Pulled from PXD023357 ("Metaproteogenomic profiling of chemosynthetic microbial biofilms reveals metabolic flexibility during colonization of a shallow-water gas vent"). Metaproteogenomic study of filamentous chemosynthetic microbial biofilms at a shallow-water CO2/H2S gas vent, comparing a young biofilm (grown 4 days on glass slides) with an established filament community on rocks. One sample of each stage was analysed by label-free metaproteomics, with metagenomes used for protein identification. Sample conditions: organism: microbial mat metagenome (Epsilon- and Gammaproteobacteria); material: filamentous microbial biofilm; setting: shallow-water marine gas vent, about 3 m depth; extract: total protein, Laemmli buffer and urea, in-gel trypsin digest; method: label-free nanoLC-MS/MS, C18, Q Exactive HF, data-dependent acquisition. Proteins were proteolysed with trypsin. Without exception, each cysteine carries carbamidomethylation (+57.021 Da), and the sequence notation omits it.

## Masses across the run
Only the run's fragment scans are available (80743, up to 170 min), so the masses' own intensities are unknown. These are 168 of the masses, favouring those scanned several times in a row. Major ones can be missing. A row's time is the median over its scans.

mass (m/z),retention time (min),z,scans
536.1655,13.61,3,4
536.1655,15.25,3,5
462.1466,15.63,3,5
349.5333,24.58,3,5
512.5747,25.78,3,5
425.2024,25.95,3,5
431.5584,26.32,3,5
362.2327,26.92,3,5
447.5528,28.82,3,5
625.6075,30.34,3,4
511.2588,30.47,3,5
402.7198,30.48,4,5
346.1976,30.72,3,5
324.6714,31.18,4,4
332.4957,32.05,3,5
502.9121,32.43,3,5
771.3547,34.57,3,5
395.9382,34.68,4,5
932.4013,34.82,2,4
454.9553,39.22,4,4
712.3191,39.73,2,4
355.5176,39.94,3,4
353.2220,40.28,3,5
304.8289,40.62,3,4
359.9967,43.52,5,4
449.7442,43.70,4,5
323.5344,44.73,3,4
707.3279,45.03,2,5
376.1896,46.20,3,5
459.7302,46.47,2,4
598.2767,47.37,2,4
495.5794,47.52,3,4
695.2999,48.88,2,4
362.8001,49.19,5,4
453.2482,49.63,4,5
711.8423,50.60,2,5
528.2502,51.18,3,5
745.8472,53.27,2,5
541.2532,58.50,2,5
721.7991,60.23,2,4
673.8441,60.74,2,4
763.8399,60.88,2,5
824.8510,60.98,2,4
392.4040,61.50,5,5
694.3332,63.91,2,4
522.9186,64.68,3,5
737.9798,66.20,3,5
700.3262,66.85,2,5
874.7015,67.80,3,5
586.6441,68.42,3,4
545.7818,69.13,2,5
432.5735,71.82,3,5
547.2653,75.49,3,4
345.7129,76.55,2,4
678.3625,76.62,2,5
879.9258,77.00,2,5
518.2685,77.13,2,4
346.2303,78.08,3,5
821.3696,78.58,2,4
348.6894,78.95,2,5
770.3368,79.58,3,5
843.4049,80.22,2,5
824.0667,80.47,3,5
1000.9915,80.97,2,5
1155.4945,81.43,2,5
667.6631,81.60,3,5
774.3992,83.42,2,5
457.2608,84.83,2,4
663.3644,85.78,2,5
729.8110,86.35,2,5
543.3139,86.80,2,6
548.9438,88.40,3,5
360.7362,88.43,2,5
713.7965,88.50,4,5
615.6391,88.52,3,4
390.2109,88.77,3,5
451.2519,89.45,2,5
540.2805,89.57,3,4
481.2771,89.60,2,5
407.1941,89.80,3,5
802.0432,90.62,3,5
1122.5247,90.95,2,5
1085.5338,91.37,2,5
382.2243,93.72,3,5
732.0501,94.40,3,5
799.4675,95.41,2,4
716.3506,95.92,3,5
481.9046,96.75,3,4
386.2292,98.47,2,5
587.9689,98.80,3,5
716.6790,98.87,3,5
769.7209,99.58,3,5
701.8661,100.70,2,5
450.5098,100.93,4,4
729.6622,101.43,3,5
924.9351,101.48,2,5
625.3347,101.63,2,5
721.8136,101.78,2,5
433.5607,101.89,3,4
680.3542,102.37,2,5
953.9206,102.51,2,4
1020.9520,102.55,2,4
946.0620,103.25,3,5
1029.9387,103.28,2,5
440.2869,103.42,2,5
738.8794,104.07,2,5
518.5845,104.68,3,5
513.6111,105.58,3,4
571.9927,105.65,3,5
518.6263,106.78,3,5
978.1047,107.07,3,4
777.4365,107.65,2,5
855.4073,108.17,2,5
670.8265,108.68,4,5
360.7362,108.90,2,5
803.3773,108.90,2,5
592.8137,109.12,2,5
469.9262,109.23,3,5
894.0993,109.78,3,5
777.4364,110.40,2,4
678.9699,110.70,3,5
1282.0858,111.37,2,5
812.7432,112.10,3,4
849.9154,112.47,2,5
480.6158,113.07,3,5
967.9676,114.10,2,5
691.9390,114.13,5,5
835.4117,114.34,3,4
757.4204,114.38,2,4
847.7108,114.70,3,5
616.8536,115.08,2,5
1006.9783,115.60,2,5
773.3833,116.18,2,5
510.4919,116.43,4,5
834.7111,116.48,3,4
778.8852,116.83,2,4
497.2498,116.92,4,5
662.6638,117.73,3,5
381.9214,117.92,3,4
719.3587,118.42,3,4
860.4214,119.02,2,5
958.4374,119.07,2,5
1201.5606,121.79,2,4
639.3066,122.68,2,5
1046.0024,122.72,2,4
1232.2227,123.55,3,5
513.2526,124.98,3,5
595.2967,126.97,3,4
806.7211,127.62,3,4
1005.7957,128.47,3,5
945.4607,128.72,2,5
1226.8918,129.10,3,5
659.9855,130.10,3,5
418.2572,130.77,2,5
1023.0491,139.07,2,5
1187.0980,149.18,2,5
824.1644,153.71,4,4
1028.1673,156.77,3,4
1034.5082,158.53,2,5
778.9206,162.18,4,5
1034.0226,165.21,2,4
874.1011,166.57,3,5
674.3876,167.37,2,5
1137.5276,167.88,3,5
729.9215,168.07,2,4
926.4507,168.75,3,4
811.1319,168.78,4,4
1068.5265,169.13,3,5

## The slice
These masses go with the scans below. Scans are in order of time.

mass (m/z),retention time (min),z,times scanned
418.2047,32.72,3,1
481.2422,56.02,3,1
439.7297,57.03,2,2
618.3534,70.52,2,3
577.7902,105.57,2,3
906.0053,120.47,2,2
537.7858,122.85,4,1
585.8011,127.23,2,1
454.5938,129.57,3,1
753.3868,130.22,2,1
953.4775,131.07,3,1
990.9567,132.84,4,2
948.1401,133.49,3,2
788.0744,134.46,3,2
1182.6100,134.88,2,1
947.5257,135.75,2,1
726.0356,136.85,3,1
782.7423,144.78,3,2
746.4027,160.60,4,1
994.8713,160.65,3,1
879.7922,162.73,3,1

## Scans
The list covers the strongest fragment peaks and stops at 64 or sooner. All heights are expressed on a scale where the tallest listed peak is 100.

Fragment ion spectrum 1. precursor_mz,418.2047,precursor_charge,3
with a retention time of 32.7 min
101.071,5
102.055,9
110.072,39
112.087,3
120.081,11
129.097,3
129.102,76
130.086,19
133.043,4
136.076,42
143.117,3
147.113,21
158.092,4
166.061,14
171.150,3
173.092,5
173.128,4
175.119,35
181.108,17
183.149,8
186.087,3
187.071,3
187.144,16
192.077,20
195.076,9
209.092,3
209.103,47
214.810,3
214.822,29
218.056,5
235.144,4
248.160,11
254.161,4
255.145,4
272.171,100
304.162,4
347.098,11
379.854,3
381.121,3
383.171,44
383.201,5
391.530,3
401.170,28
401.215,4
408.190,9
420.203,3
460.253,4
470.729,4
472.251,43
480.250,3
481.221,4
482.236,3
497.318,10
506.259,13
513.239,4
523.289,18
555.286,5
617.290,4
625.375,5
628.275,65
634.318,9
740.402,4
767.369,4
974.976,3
Fragment assignments:
175.119	y1+ +R
272.171	y2+ +P
401.215	y3+ +E
472.251	y4+ +A
506.259	b4+
634.318	b5+ +Q
158.092	y1-NH3+
254.161	y2-H2O+
255.145	y2-NH3+
383.201	y3-H2O+
555.286	y5-CH4SO+
617.290	b5-NH3+
101.071	imm. Q
102.055	imm. E
112.087	imm. R-NH3
136.076	imm. Y
Call: KVYDQM[+15.9949]AEPR [very strong, 99%]

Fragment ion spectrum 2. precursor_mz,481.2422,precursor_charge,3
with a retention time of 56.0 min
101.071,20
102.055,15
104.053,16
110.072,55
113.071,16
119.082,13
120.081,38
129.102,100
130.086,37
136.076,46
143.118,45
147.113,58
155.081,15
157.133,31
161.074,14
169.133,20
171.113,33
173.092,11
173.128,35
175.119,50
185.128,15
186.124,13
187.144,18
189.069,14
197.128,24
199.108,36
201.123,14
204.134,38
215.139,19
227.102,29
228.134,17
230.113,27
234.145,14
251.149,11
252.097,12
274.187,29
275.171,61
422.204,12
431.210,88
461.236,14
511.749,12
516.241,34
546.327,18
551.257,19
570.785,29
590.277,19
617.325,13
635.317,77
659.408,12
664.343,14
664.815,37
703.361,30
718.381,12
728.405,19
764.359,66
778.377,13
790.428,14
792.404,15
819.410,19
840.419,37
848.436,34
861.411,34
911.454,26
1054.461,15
Fragment assignments:
147.113	y1+ +K
204.134	y2+ +G
275.171	y3+ +A
461.236	y5+ +AD
590.277	y6+ +E
703.361	y7+ +L
840.419	y8+ +H
911.454	y9+ +A
570.785	y11++ +TQ
664.815	y13++ +GM
171.113	b2+ +IG
129.102	y1-H2O+
130.086	y1-NH3+
186.124	y2-H2O+
511.749	y10-NH3++
143.118	a2+
101.071	imm. Q
102.055	imm. E
104.053	imm. M
110.072	imm. H
Call: IGMTQAHLEADAGK [very strong, 99%]

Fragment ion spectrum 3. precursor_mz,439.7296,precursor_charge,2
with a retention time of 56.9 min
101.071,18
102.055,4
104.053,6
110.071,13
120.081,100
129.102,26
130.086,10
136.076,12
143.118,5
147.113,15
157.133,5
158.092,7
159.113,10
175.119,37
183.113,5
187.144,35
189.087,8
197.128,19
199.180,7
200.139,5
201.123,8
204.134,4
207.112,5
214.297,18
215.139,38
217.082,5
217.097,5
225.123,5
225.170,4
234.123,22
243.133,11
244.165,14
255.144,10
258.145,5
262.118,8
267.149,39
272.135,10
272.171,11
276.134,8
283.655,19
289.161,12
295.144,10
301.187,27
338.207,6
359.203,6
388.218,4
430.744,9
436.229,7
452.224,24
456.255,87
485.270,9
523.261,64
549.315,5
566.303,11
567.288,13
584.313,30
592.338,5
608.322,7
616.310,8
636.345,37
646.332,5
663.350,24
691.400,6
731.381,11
Fragment assignments:
175.119	y1+ +R
272.171	y2+ +P
359.203	y3+ +S
456.255	y4+ +P
584.313	y5+ +Q
731.381	y6+ +F
295.144	b2+ +FF
158.092	y1-NH3+
255.144	y2-NH3+
566.303	y5-H2O+
567.288	y5-NH3+
283.655	y5-H2O++
267.149	a2+
101.071	imm. Q
120.081	imm. F
Call: FFQPSPR [strong, 95%]

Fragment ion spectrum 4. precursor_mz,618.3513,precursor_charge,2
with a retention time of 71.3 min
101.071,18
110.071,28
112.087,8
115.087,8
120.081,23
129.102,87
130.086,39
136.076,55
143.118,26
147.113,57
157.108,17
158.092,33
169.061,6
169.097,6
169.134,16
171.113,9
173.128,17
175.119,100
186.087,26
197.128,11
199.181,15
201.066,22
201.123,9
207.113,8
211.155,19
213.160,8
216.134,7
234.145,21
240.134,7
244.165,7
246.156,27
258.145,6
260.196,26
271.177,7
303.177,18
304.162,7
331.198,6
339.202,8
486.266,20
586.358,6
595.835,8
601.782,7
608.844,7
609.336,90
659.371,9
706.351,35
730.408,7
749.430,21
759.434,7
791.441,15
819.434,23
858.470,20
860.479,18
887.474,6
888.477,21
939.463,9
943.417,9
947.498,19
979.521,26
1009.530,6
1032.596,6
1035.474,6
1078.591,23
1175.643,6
Fragment assignments:
175.119	y1+ +R
749.430	y6+
979.521	y8+ +TE
1078.591	y9+ +V
486.266	b4+
706.351	b6+ +YG
819.434	b7+ +L
947.498	b8+ +Q
157.108	y1-H2O+
158.092	y1-NH3+
271.177	y2-NH3+
791.441	a7+
608.844	prec-H2O++
609.336	prec-NH3++
101.071	imm. Q
112.087	imm. R-NH3
136.076	imm. Y
Call: RVTEYGLQLR via the M+1 peak [very strong, 99%]

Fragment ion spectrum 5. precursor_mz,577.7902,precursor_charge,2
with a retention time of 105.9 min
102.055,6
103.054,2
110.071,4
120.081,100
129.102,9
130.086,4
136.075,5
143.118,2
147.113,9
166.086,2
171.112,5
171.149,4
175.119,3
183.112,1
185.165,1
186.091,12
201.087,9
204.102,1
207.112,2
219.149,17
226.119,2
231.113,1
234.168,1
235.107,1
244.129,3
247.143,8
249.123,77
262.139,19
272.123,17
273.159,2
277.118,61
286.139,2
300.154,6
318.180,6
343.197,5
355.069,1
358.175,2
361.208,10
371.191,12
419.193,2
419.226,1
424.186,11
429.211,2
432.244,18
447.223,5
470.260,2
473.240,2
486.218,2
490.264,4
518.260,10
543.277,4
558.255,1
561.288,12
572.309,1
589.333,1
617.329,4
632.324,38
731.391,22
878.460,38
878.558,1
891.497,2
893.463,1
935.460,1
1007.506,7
Fragment assignments: none
Call: none found

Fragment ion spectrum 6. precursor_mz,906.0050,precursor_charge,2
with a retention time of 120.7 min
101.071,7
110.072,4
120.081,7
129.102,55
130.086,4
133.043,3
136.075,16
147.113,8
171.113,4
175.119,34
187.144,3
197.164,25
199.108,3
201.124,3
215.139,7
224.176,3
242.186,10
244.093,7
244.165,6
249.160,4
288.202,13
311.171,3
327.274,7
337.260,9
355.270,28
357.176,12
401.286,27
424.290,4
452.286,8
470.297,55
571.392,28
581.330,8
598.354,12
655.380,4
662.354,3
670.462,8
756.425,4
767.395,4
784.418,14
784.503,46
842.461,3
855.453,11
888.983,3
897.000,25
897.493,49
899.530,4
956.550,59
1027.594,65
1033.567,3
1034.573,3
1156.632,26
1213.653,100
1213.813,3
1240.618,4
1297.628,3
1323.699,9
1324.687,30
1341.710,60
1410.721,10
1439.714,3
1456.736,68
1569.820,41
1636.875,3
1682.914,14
Fragment assignments:
175.119	y1+ +R
288.202	y2+ +L
401.286	y3+ +L
571.392	y5+ +GI
670.462	y6+ +V
784.503	y7+ +N
899.530	y8+ +D
956.550	y9+ +G
1027.594	y10+ +A
1156.632	y11+ +E
1213.653	y12+ +G
1341.710	y13+ +Q
1456.736	y14+ +D
1569.820	y15+ +L
1682.914	y16+ +L
242.186	b2+ +KL
355.270	b3+ +L
470.297	b4+ +D
598.354	b5+ +Q
655.380	b6+ +G
784.418	b7+ +E
855.453	b8+ +A
1240.618	b12+
1297.628	b13+ +G
1410.721	b14+ +I
1636.875	b16+ +LL
1323.699	y13-H2O+
1324.687	y13-NH3+
662.354	y13-H2O++
1439.714	y14-NH3+
224.176	b2-H2O+
337.260	b3-H2O+
452.286	b4-H2O+
581.330	b5-NH3+
767.395	b7-NH3+
327.274	a3+
756.425	a7+
897.000	prec-H2O++
897.493	prec-NH3++
171.113	GI internal
244.093	DQ internal
357.176	LDQ internal
101.071	imm. Q
Call: KLLDQGEAGDNVGILLR [moderate, 75%]; or KLLDQGEAGDNVGLLLR [very weak, 25%]
Leucine and isoleucine cannot be told apart here.

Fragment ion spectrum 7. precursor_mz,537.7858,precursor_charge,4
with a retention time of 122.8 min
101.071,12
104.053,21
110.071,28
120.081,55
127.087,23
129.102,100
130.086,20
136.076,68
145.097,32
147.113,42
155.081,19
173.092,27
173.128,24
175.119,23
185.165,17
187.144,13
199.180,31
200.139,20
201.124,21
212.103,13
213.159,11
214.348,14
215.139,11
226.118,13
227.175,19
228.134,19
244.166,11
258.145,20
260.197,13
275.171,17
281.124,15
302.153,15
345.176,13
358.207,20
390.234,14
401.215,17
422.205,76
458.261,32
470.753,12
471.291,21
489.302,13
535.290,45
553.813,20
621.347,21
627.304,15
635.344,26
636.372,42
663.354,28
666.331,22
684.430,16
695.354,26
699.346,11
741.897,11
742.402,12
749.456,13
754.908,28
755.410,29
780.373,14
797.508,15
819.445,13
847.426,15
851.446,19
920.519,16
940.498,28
Fragment assignments:
147.113	y1+ +K
275.171	y2+ +Q
422.205	y3+ +M[+15.9949]
535.290	y4+ +I
666.331	y5+ +M
780.373	y6+ +N
345.176	b3+ +TDK
173.092	b3++
458.261	b4+ +I
684.430	b6+ +IL
797.508	b7+ +I
553.813	b10++ +HN[+0.9840]G
635.344	b11++ +Y
741.897	b13++ +VN
129.102	y1-H2O+
130.086	y1-NH3+
258.145	y2-NH3+
358.207	y3-CH4SO+
471.291	y4-CH4SO+
101.071	imm. Q
104.053	imm. M
110.071	imm. H
136.076	imm. Y
742.402	b13++ M+1
Call: TDKIILIHN[+0.9840]GYVNMIM[+15.9949]QK [strong, 90%]

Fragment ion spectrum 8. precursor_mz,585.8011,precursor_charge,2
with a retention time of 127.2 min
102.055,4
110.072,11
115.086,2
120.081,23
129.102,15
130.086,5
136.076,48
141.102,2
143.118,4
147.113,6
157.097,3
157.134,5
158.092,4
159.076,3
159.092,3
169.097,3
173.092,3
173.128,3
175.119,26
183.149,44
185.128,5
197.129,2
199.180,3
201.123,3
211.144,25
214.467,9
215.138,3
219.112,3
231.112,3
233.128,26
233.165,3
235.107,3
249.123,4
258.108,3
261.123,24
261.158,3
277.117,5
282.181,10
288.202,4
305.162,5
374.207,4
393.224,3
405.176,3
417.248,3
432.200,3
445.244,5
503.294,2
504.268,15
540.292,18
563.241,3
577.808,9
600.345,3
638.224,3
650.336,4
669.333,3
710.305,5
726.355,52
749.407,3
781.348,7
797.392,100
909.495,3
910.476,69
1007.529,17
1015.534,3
Fragment assignments:
175.119	y1+ +R
393.224	y3+ +AF
540.292	y4+ +F
669.333	y5+ +E
726.355	y6+ +G
797.392	y7+ +A
910.476	y8+ +L
1007.529	y9+ +P
504.268	y9++
261.123	b2+ +YP
374.207	b3+ +L
445.244	b4+ +A
158.092	y1-NH3+
305.162	y2-NH3+
233.128	a2+
417.248	a4+
157.134	LA-CO internal
183.149	PL-CO internal
185.128	LA internal
211.144	PL internal
219.112	FA internal
249.123	EF-CO internal
258.108	AGE internal
277.117	EF internal
282.181	PLA internal
405.176	AGEF internal
102.055	imm. E
120.081	imm. F
136.076	imm. Y
Call: YPLAGEFAFR [very strong, 99%]

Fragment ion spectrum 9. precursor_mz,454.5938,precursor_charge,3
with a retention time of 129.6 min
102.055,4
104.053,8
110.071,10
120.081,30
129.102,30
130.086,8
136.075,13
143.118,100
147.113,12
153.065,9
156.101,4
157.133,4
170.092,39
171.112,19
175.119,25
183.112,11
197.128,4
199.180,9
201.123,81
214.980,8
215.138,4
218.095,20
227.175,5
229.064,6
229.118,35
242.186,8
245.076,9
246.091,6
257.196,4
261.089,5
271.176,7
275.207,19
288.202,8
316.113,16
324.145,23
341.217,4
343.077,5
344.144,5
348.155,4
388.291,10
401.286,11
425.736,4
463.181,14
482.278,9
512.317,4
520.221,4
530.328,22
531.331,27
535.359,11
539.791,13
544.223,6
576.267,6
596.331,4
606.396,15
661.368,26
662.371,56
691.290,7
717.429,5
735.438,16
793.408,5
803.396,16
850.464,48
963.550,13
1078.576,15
Fragment assignments:
147.113	y1+ +K
275.207	y2+ +K
388.291	y3+ +I
535.359	y4+ +F
606.396	y5+ +A
735.438	y6+ +E
850.464	y7+ +D
425.736	y7++
963.550	y8+ +I
482.278	y8++
1078.576	y9+ +D
539.791	y9++
596.331	y10++ +I
171.112	b2+ +GL
129.102	y1-H2O+
130.086	y1-NH3+
257.196	y2-H2O+
717.429	y6-H2O+
143.118	a2+
316.113	DEA internal
344.144	DID internal
348.155	EAF internal
463.181	DEAF internal
102.055	imm. E
120.081	imm. F
Call: GLIDIDEAFIKK [very strong, 99%]

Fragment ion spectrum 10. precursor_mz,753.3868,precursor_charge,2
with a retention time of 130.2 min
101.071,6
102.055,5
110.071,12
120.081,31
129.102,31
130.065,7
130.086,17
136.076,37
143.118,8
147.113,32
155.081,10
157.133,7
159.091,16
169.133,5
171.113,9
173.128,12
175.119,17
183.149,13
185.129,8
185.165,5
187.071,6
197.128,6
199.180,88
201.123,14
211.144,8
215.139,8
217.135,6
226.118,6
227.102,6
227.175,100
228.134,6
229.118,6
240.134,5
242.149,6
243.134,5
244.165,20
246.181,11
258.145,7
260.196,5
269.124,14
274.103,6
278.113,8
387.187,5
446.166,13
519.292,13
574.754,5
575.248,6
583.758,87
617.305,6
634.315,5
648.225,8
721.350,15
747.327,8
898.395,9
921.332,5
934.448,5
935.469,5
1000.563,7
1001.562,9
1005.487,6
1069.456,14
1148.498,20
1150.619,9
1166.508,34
Fragment assignments: none
Call: no reliable match

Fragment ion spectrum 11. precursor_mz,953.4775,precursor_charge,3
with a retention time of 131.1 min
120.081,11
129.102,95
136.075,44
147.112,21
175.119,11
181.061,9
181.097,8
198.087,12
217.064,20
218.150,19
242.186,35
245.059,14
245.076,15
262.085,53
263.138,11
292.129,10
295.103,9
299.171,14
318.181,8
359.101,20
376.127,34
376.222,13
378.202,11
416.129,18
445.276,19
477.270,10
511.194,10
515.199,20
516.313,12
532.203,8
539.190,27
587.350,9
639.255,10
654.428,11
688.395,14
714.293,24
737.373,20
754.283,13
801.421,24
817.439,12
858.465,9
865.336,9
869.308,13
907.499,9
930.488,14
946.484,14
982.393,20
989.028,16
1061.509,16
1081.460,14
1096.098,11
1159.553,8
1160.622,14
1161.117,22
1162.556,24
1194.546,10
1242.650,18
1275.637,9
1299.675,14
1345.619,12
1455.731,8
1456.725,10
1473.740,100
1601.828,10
Fragment assignments:
147.112	y1+ +K
218.150	y2+ +A
445.276	y4+ +NI
516.313	y5+ +A
587.350	y6+ +A
688.395	y7+ +T
817.439	y8+ +E
946.484	y9+ +E
1061.509	y10+ +D
1162.556	y11+ +T
1275.637	y12+ +L
1473.740	y14+ +PT
737.373	y14++
1601.828	y15+ +K
801.421	y15++
907.499	y17++ +VL
989.028	y18++ +Y
1096.098	y20++ +TL
1160.622	y21++ +E
262.085	b2+ +M[+15.9949]N
376.127	b3+ +N
539.190	b4+ +Y
129.102	y1-H2O+
1455.731	y14-H2O+
1456.725	y14-NH3+
198.087	b2-CH4SO+
245.059	b2-NH3+
359.101	b3-NH3+
865.336	b7-NH3+
511.194	a4+
242.186	LK internal
245.076	DE internal
263.138	YV internal
299.171	ANI internal
376.222	LYV internal
378.202	TLY internal
477.270	TLYV internal
136.075	imm. Y
1161.117	y21++ M+1
Call: M[+15.9949]NNYETLYVLKPTLTDEETAANIAK [very strong, 99%]

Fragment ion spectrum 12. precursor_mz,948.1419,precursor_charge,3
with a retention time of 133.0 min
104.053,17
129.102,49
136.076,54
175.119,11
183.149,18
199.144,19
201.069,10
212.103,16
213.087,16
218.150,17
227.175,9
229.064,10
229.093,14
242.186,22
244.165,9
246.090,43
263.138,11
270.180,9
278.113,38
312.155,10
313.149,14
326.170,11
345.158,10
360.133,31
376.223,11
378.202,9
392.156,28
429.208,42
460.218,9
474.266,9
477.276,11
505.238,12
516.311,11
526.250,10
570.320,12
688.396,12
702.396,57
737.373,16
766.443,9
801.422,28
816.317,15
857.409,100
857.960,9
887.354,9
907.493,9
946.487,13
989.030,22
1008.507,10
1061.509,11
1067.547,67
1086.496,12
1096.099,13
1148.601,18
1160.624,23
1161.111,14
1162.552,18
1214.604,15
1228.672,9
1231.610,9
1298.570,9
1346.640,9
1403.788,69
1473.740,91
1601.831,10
Against scan 11, this peptide measures about 16.01 Da lighter. Recurring here: scan 11's y14+, y14++, y15+, y15++, y17++, y18++, y20++ and y21++.
Fragment assignments:
218.150	y2+ +AK
516.311	y5+ +ANI
688.396	y7+ +TA
946.487	y9+ +EE
1061.509	y10+ +D
1162.552	y11+ +T
1473.740	y14+ +PTL
737.373	y14++
1601.831	y15+ +K
801.422	y15++
857.960	y16++ +L
907.493	y17++ +V
989.030	y18++ +Y
1096.099	y20++ +TL
1160.624	y21++ +E
246.090	b2+ +MN
360.133	b3+ +N
129.102	y1-H2O+
570.320	y6-NH3+
229.064	b2-NH3+
376.223	LYV internal
378.202	TLY internal
392.156	NNY internal
104.053	imm. M
136.076	imm. Y
Call: MNNYETLYVLKPTLTDEETAANIAK [very strong, 99%]
Probable co-eluting peptide: VVAPLDTNCDPDVVDYPIPGNDDAIR (3+, m/z 947.45): y1+ 175.119, b2+ 199.144, b3+ 270.180, y4+ 474.266, y8+ 857.409, y10+ 1067.547

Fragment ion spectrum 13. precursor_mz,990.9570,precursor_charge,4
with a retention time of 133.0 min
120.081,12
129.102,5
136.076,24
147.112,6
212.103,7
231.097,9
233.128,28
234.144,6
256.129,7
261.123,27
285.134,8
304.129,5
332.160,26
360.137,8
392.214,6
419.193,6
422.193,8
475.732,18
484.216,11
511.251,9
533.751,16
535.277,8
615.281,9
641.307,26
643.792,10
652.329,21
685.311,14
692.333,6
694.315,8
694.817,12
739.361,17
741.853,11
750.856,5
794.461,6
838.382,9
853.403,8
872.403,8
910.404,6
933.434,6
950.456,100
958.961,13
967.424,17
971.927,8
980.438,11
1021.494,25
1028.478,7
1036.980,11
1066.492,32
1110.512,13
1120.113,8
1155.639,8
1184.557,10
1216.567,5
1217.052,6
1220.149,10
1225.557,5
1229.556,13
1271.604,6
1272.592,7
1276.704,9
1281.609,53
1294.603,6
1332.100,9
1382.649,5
Fragment assignments:
147.112	y1+ +K
234.144	y2+ +S
392.214	y4+ +SA
652.329	y6+ +PY
739.361	y7+ +S
853.403	y8+ +N
950.456	y9+ +P
475.732	y9++
1021.494	y10+ +A
511.251	y10++
1184.557	y11+ +Y
1281.609	y12+ +P
641.307	y12++
1382.649	y13+ +T
285.134	b2+ +FH
422.193	b3+ +H
535.277	b4+ +I
838.382	b7+ +STD
967.424	b8+ +E
484.216	b8++
1066.492	b9+ +V
533.751	b9++
1229.556	b10+ +Y
615.281	b10++
643.792	b11++ +G
694.315	b12++ +T
750.856	b13++ +L
872.403	b15++ +NE
980.438	b17++ +TD
1036.980	b18++ +L
1110.512	b19++ +F
1225.557	b21++ +TE
129.102	y1-H2O+
933.434	y9-NH3+
685.311	b12-H2O++
741.853	b13-H2O++
971.927	b17-NH3++
1217.052	b21-NH3++
1332.100	b23-NH3++
212.103	PN internal
231.097	ET internal
233.128	PY-CO internal
261.123	PY internal
332.160	PYA internal
360.137	TEE internal
419.193	PYSA internal
120.081	imm. F
136.076	imm. Y
694.817	b12++ M+1
Call: FHHISTDEVYGTLNETDLFTEETPYAPNSPYSASK [very strong, 99%]

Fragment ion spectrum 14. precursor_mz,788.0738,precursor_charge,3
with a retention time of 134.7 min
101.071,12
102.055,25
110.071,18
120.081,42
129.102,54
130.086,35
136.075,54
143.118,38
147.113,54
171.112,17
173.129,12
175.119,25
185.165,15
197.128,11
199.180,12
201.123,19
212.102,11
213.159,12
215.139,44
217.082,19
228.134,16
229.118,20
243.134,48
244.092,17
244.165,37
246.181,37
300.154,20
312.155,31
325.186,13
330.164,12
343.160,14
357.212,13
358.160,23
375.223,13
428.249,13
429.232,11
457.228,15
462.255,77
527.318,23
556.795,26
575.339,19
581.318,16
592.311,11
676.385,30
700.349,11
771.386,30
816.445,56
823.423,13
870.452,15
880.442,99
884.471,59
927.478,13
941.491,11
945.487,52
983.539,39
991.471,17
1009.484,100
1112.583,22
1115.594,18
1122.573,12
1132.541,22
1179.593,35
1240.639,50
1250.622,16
Fragment assignments:
147.113	y1+ +K
246.181	y2+ +V
375.223	y3+ +E
462.255	y4+ +S
575.339	y5+ +I
676.385	y6+ +T
823.423	y7+ +M[+15.9949]
880.442	y8+ +G
1009.484	y9+ +E
1122.573	y10+ +I
1179.593	y11+ +G
1250.622	y12+ +A
243.134	b2+ +LE
358.160	b3+ +D
457.228	b4+ +V
700.349	b6+ +KD
771.386	b7+ +A
884.471	b8+ +L
983.539	b9+ +V
1112.583	b10+ +E
556.795	b10++
592.311	b11++ +A
1240.639	b12+ +G
129.102	y1-H2O+
130.086	y1-NH3+
357.212	y3-H2O+
816.445	y8-CH4SO+
945.487	y9-CH4SO+
991.471	y9-H2O+
1115.594	y11-CH4SO+
215.139	a2+
330.164	a3+
429.232	a4+
143.118	GI-CO internal
171.112	GI internal
173.129	IS-CO internal
185.165	LV-CO internal
201.123	IS internal
213.159	LV internal
217.082	SE internal
229.118	VE internal
300.154	DAL internal
428.249	KDAL internal
102.055	imm. E
Call: LEDVKDALVEAGIEGM[+15.9949]TISEVK [very strong, 99%]

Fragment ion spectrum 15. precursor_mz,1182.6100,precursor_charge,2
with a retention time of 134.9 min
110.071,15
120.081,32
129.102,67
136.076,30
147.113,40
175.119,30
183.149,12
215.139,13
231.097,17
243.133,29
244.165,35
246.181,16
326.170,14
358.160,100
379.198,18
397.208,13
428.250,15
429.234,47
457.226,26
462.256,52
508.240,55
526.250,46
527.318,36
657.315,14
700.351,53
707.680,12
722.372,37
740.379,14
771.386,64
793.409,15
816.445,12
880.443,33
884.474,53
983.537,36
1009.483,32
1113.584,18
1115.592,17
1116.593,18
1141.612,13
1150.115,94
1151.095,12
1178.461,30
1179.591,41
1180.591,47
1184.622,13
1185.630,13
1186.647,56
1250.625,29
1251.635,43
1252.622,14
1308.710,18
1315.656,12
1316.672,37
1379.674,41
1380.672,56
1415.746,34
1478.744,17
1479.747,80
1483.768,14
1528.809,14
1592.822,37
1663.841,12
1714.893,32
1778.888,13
Fragment assignments:
147.113	y1+ +K
246.181	y2+ +V
462.256	y4+ +SE
880.443	y8+
1009.483	y9+ +E
1179.591	y11+ +GI
1250.625	y12+ +A
1379.674	y13+ +E
1478.744	y14+ +V
243.133	b2+ +LE
358.160	b3+ +D
457.226	b4+ +V
700.351	b6+ +KD
771.386	b7+ +A
884.474	b8+ +L
983.537	b9+ +V
129.102	y1-H2O+
816.445	y8-CH4SO+
1115.592	y11-CH4SO+
215.139	a2+
429.234	a4+
428.250	KDAL internal
1116.593	y11-CH4SO+ M+1
1180.591	y11+ M+1
1251.635	y12+ M+1
1380.672	y13+ M+1
1479.747	y14+ M+1
Call: LEDVKDALVEAGIEGM[+15.9949]TISEVK via the M+2 peak [very strong, 99%]

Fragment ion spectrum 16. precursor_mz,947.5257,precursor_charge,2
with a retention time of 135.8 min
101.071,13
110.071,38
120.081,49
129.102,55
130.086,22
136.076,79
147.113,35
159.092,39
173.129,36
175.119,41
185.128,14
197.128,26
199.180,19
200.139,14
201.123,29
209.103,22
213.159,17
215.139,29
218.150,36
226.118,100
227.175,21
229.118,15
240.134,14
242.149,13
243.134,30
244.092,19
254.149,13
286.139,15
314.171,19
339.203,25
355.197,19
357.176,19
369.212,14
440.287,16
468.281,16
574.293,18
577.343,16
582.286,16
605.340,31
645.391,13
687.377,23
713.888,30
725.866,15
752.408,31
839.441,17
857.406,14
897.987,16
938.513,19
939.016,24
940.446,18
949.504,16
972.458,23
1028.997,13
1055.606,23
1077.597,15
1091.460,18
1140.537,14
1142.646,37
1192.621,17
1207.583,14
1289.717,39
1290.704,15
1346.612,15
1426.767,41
Fragment assignments:
147.113	y1+ +K
218.150	y2+ +A
645.391	y7+
1055.606	y11+
1142.646	y12+ +S
1289.717	y13+ +F
1426.767	y14+ +H
713.888	y14++
897.987	y18++
197.128	b2+ +VP
355.197	b4+ +SA
468.281	b5+ +I
605.340	b6+ +H
752.408	b7+ +F
839.441	b8+ +S
725.866	b15++
129.102	y1-H2O+
130.086	y1-NH3+
200.139	y2-H2O+
201.123	y2-NH3+
440.287	a5+
577.343	a6+
938.513	prec-H2O++
939.016	prec-NH3++
314.171	EAL internal
369.212	PSAI internal
110.071	imm. H
120.081	imm. F
Call: VPSAIHFSPEALSGGLLAK [very strong, 99%]

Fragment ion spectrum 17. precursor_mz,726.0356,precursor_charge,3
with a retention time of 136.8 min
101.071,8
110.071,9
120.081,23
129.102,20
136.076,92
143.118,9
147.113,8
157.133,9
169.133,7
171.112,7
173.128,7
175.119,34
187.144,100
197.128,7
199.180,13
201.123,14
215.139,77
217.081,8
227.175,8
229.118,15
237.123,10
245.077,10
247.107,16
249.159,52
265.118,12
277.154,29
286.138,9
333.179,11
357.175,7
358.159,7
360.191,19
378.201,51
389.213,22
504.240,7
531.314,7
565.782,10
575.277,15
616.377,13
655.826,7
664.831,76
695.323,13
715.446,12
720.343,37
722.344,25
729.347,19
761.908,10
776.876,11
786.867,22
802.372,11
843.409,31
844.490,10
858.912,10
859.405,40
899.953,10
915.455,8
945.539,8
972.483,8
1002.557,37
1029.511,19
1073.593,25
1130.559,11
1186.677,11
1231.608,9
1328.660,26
Fragment assignments:
175.119	y1+ +R
389.213	y3+ +VD
504.240	y4+ +D
575.277	y5+ +A
722.344	y6+ +F
859.405	y7+ +H
972.483	y8+ +L
1029.511	y9+ +G
1130.559	y10+ +T
565.782	y10++
1231.608	y11+ +T
1328.660	y12+ +P
664.831	y12++
729.347	y13++ +E
786.867	y14++ +D
843.409	y15++ +L
899.953	y16++ +I
215.139	b2+ +TL
378.201	b3+ +Y
655.826	y12-H2O++
720.343	y13-H2O++
197.128	b2-H2O+
360.191	b3-H2O+
187.144	a2+
143.118	GL-CO internal
171.112	GL internal
199.180	IL-CO internal
201.123	LD-CO internal
217.081	DE-CO internal
227.175	IL internal
229.118	LD internal
245.077	DE internal
249.159	LY-CO internal
277.154	LY internal
286.138	ADV internal
357.175	PTTG internal
358.159	LDE internal
110.071	imm. H
120.081	imm. F
136.076	imm. Y
Call: TLYILDEPTTGLHFADVDR [very strong, 99%]
Probable co-eluting peptide: YTLAGTEVSALLGR (2+, m/z 725.90): b2+ 265.118, y6+ 616.377, y7+ 715.446, y8+ 844.490, y9+ 945.539, y10+ 1002.557, y11+ 1073.593, y12+ 1186.677

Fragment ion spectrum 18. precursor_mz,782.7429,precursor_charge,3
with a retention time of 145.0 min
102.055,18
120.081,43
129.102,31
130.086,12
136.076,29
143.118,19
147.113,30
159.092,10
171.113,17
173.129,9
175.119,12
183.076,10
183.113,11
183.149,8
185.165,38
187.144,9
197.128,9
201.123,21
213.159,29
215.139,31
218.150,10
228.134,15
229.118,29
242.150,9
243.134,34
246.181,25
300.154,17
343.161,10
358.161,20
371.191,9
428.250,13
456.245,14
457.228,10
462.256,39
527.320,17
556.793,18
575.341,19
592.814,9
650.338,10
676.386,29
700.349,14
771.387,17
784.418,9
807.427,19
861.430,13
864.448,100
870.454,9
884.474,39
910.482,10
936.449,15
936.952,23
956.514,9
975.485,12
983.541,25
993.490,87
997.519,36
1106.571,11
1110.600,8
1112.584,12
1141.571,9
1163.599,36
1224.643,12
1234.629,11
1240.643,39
Against scan 14, this peptide measures about 15.99 Da lighter. Shared peaks include scan 14's b10+, b10++, b12+, y1+, y2+, y4+, y5+ and y6+. Shifted by that mass: scan 14's y7+ to 807.427, y8+ to 864.448, y9+ to 993.490, y10+ to 1106.571, y11+ to 1163.599.
Fragment assignments:
147.113	y1+ +K
246.181	y2+ +V
462.256	y4+ +SE
575.341	y5+ +I
676.386	y6+ +T
807.427	y7+ +M
864.448	y8+ +G
993.490	y9+ +E
1106.571	y10+ +I
1163.599	y11+ +G
1234.629	y12+ +A
243.134	b2+ +LE
358.161	b3+ +D
457.228	b4+ +V
700.349	b6+ +KD
771.387	b7+ +A
884.474	b8+ +L
983.541	b9+ +V
1112.584	b10+ +E
556.793	b10++
1240.643	b12+ +AG
129.102	y1-H2O+
130.086	y1-NH3+
975.485	y9-H2O+
215.139	a2+
143.118	GI-CO internal
171.113	GI internal
173.129	IS-CO internal
183.113	IS-H2O internal
185.165	LV-CO internal
201.123	IS internal
213.159	LV internal
229.118	VE internal
242.150	AGI internal
300.154	DAL internal
371.191	EAGI internal
428.250	KDAL internal
102.055	imm. E
Call: LEDVKDALVEAGIEGMTISEVK [very strong, 99%]

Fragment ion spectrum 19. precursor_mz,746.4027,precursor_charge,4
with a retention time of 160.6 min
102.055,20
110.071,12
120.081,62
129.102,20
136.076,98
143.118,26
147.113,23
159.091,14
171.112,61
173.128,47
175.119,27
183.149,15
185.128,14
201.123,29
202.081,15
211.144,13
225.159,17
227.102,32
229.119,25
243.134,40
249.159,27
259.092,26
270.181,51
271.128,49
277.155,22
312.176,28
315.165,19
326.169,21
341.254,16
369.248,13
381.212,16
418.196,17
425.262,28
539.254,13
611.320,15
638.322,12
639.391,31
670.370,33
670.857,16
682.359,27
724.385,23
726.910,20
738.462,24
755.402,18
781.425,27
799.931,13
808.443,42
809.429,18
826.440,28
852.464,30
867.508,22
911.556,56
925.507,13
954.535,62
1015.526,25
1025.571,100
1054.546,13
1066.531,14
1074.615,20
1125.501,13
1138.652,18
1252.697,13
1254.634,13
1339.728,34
Fragment assignments: none
Call: no peptide assigned

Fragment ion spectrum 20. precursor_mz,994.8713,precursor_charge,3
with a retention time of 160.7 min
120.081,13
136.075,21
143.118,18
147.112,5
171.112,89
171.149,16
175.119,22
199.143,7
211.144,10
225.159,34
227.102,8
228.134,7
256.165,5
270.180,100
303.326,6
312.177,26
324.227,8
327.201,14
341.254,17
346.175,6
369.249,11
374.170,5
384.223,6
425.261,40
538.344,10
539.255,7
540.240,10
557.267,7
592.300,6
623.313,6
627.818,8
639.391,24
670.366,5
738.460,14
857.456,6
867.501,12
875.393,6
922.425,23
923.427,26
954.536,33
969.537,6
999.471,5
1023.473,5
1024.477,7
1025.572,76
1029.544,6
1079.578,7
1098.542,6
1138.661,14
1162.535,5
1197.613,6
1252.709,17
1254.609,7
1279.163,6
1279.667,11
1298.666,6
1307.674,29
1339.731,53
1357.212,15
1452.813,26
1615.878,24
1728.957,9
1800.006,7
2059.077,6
Fragment assignments: none
Call: not identified

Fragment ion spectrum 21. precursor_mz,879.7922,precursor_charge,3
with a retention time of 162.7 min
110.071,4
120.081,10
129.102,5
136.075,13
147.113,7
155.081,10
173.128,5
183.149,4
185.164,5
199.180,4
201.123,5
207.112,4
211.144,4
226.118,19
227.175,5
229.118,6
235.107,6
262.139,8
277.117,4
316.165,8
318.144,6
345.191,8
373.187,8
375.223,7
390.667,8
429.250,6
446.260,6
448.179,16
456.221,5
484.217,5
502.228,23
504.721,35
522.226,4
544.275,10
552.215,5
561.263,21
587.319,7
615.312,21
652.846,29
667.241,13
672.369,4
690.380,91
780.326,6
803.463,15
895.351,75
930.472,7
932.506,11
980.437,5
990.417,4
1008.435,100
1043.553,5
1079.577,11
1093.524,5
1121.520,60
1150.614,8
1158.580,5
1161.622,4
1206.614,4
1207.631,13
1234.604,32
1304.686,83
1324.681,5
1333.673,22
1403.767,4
Fragment assignments:
147.113	y1+ +K
262.139	y2+ +D
375.223	y3+ +L
446.260	y4+ +A
690.380	y6+ +PF
932.506	y8+ +E[+14.0157]V
1079.577	y9+ +F
1150.614	y10+ +A
1207.631	y11+ +G
1304.686	y12+ +P
652.846	y12++
552.215	b6+
667.241	b7+ +D
780.326	b8+ +L
390.667	b8++
895.351	b9+ +D
448.179	b9++
1008.435	b10+ +L
504.721	b10++
1121.520	b11+ +I
561.263	b11++
1234.604	b12+ +L
1333.673	b13+ +V
129.102	y1-H2O+
672.369	y6-H2O+
990.417	b10-H2O+
980.437	a10+
1093.524	a11+
1206.614	a12+
155.081	PG internal
199.180	LI-CO internal
201.123	DL-CO internal
226.118	PGA internal
227.175	LI internal
229.118	DL internal
316.165	PFA internal
373.187	PGAF internal
429.250	PFAL internal
544.275	PFALD internal
615.312	PGAFE[+14.0157]V internal
110.071	imm. H
120.081	imm. F
Call: HGGNADDLDLILVPGAFE[+14.0157]VPFALDK [very weak, 30%]

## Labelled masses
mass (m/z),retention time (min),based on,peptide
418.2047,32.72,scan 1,KVYDQM[+15.9949]AEPR
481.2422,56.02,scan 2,IGMTQAHLEADAGK
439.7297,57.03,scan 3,FFQPSPR
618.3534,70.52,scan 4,RVTEYGLQLR via the M+1 peak
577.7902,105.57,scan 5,not assigned
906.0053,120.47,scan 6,KLLDQGEAGDNVGILLR (I or L uncertain)
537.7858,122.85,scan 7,TDKIILIHN[+0.9840]GYVNMIM[+15.9949]QK
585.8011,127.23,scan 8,YPLAGEFAFR
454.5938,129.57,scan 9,GLIDIDEAFIKK
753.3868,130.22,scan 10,not assigned
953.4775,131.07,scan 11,M[+15.9949]NNYETLYVLKPTLTDEETAANIAK
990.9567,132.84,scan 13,FHHISTDEVYGTLNETDLFTEETPYAPNSPYSASK
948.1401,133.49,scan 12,MNNYETLYVLKPTLTDEETAANIAK
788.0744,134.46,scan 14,LEDVKDALVEAGIEGM[+15.9949]TISEVK
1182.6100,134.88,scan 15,LEDVKDALVEAGIEGM[+15.9949]TISEVK via the M+2 peak
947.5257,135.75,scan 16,VPSAIHFSPEALSGGLLAK
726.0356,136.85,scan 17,TLYILDEPTTGLHFADVDR
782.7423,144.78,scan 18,LEDVKDALVEAGIEGMTISEVK
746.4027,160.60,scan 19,not assigned
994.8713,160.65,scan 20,not assigned
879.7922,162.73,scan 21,HGGNADDLDLILVPGAFE[+14.0157]VPFALDK (only a guess)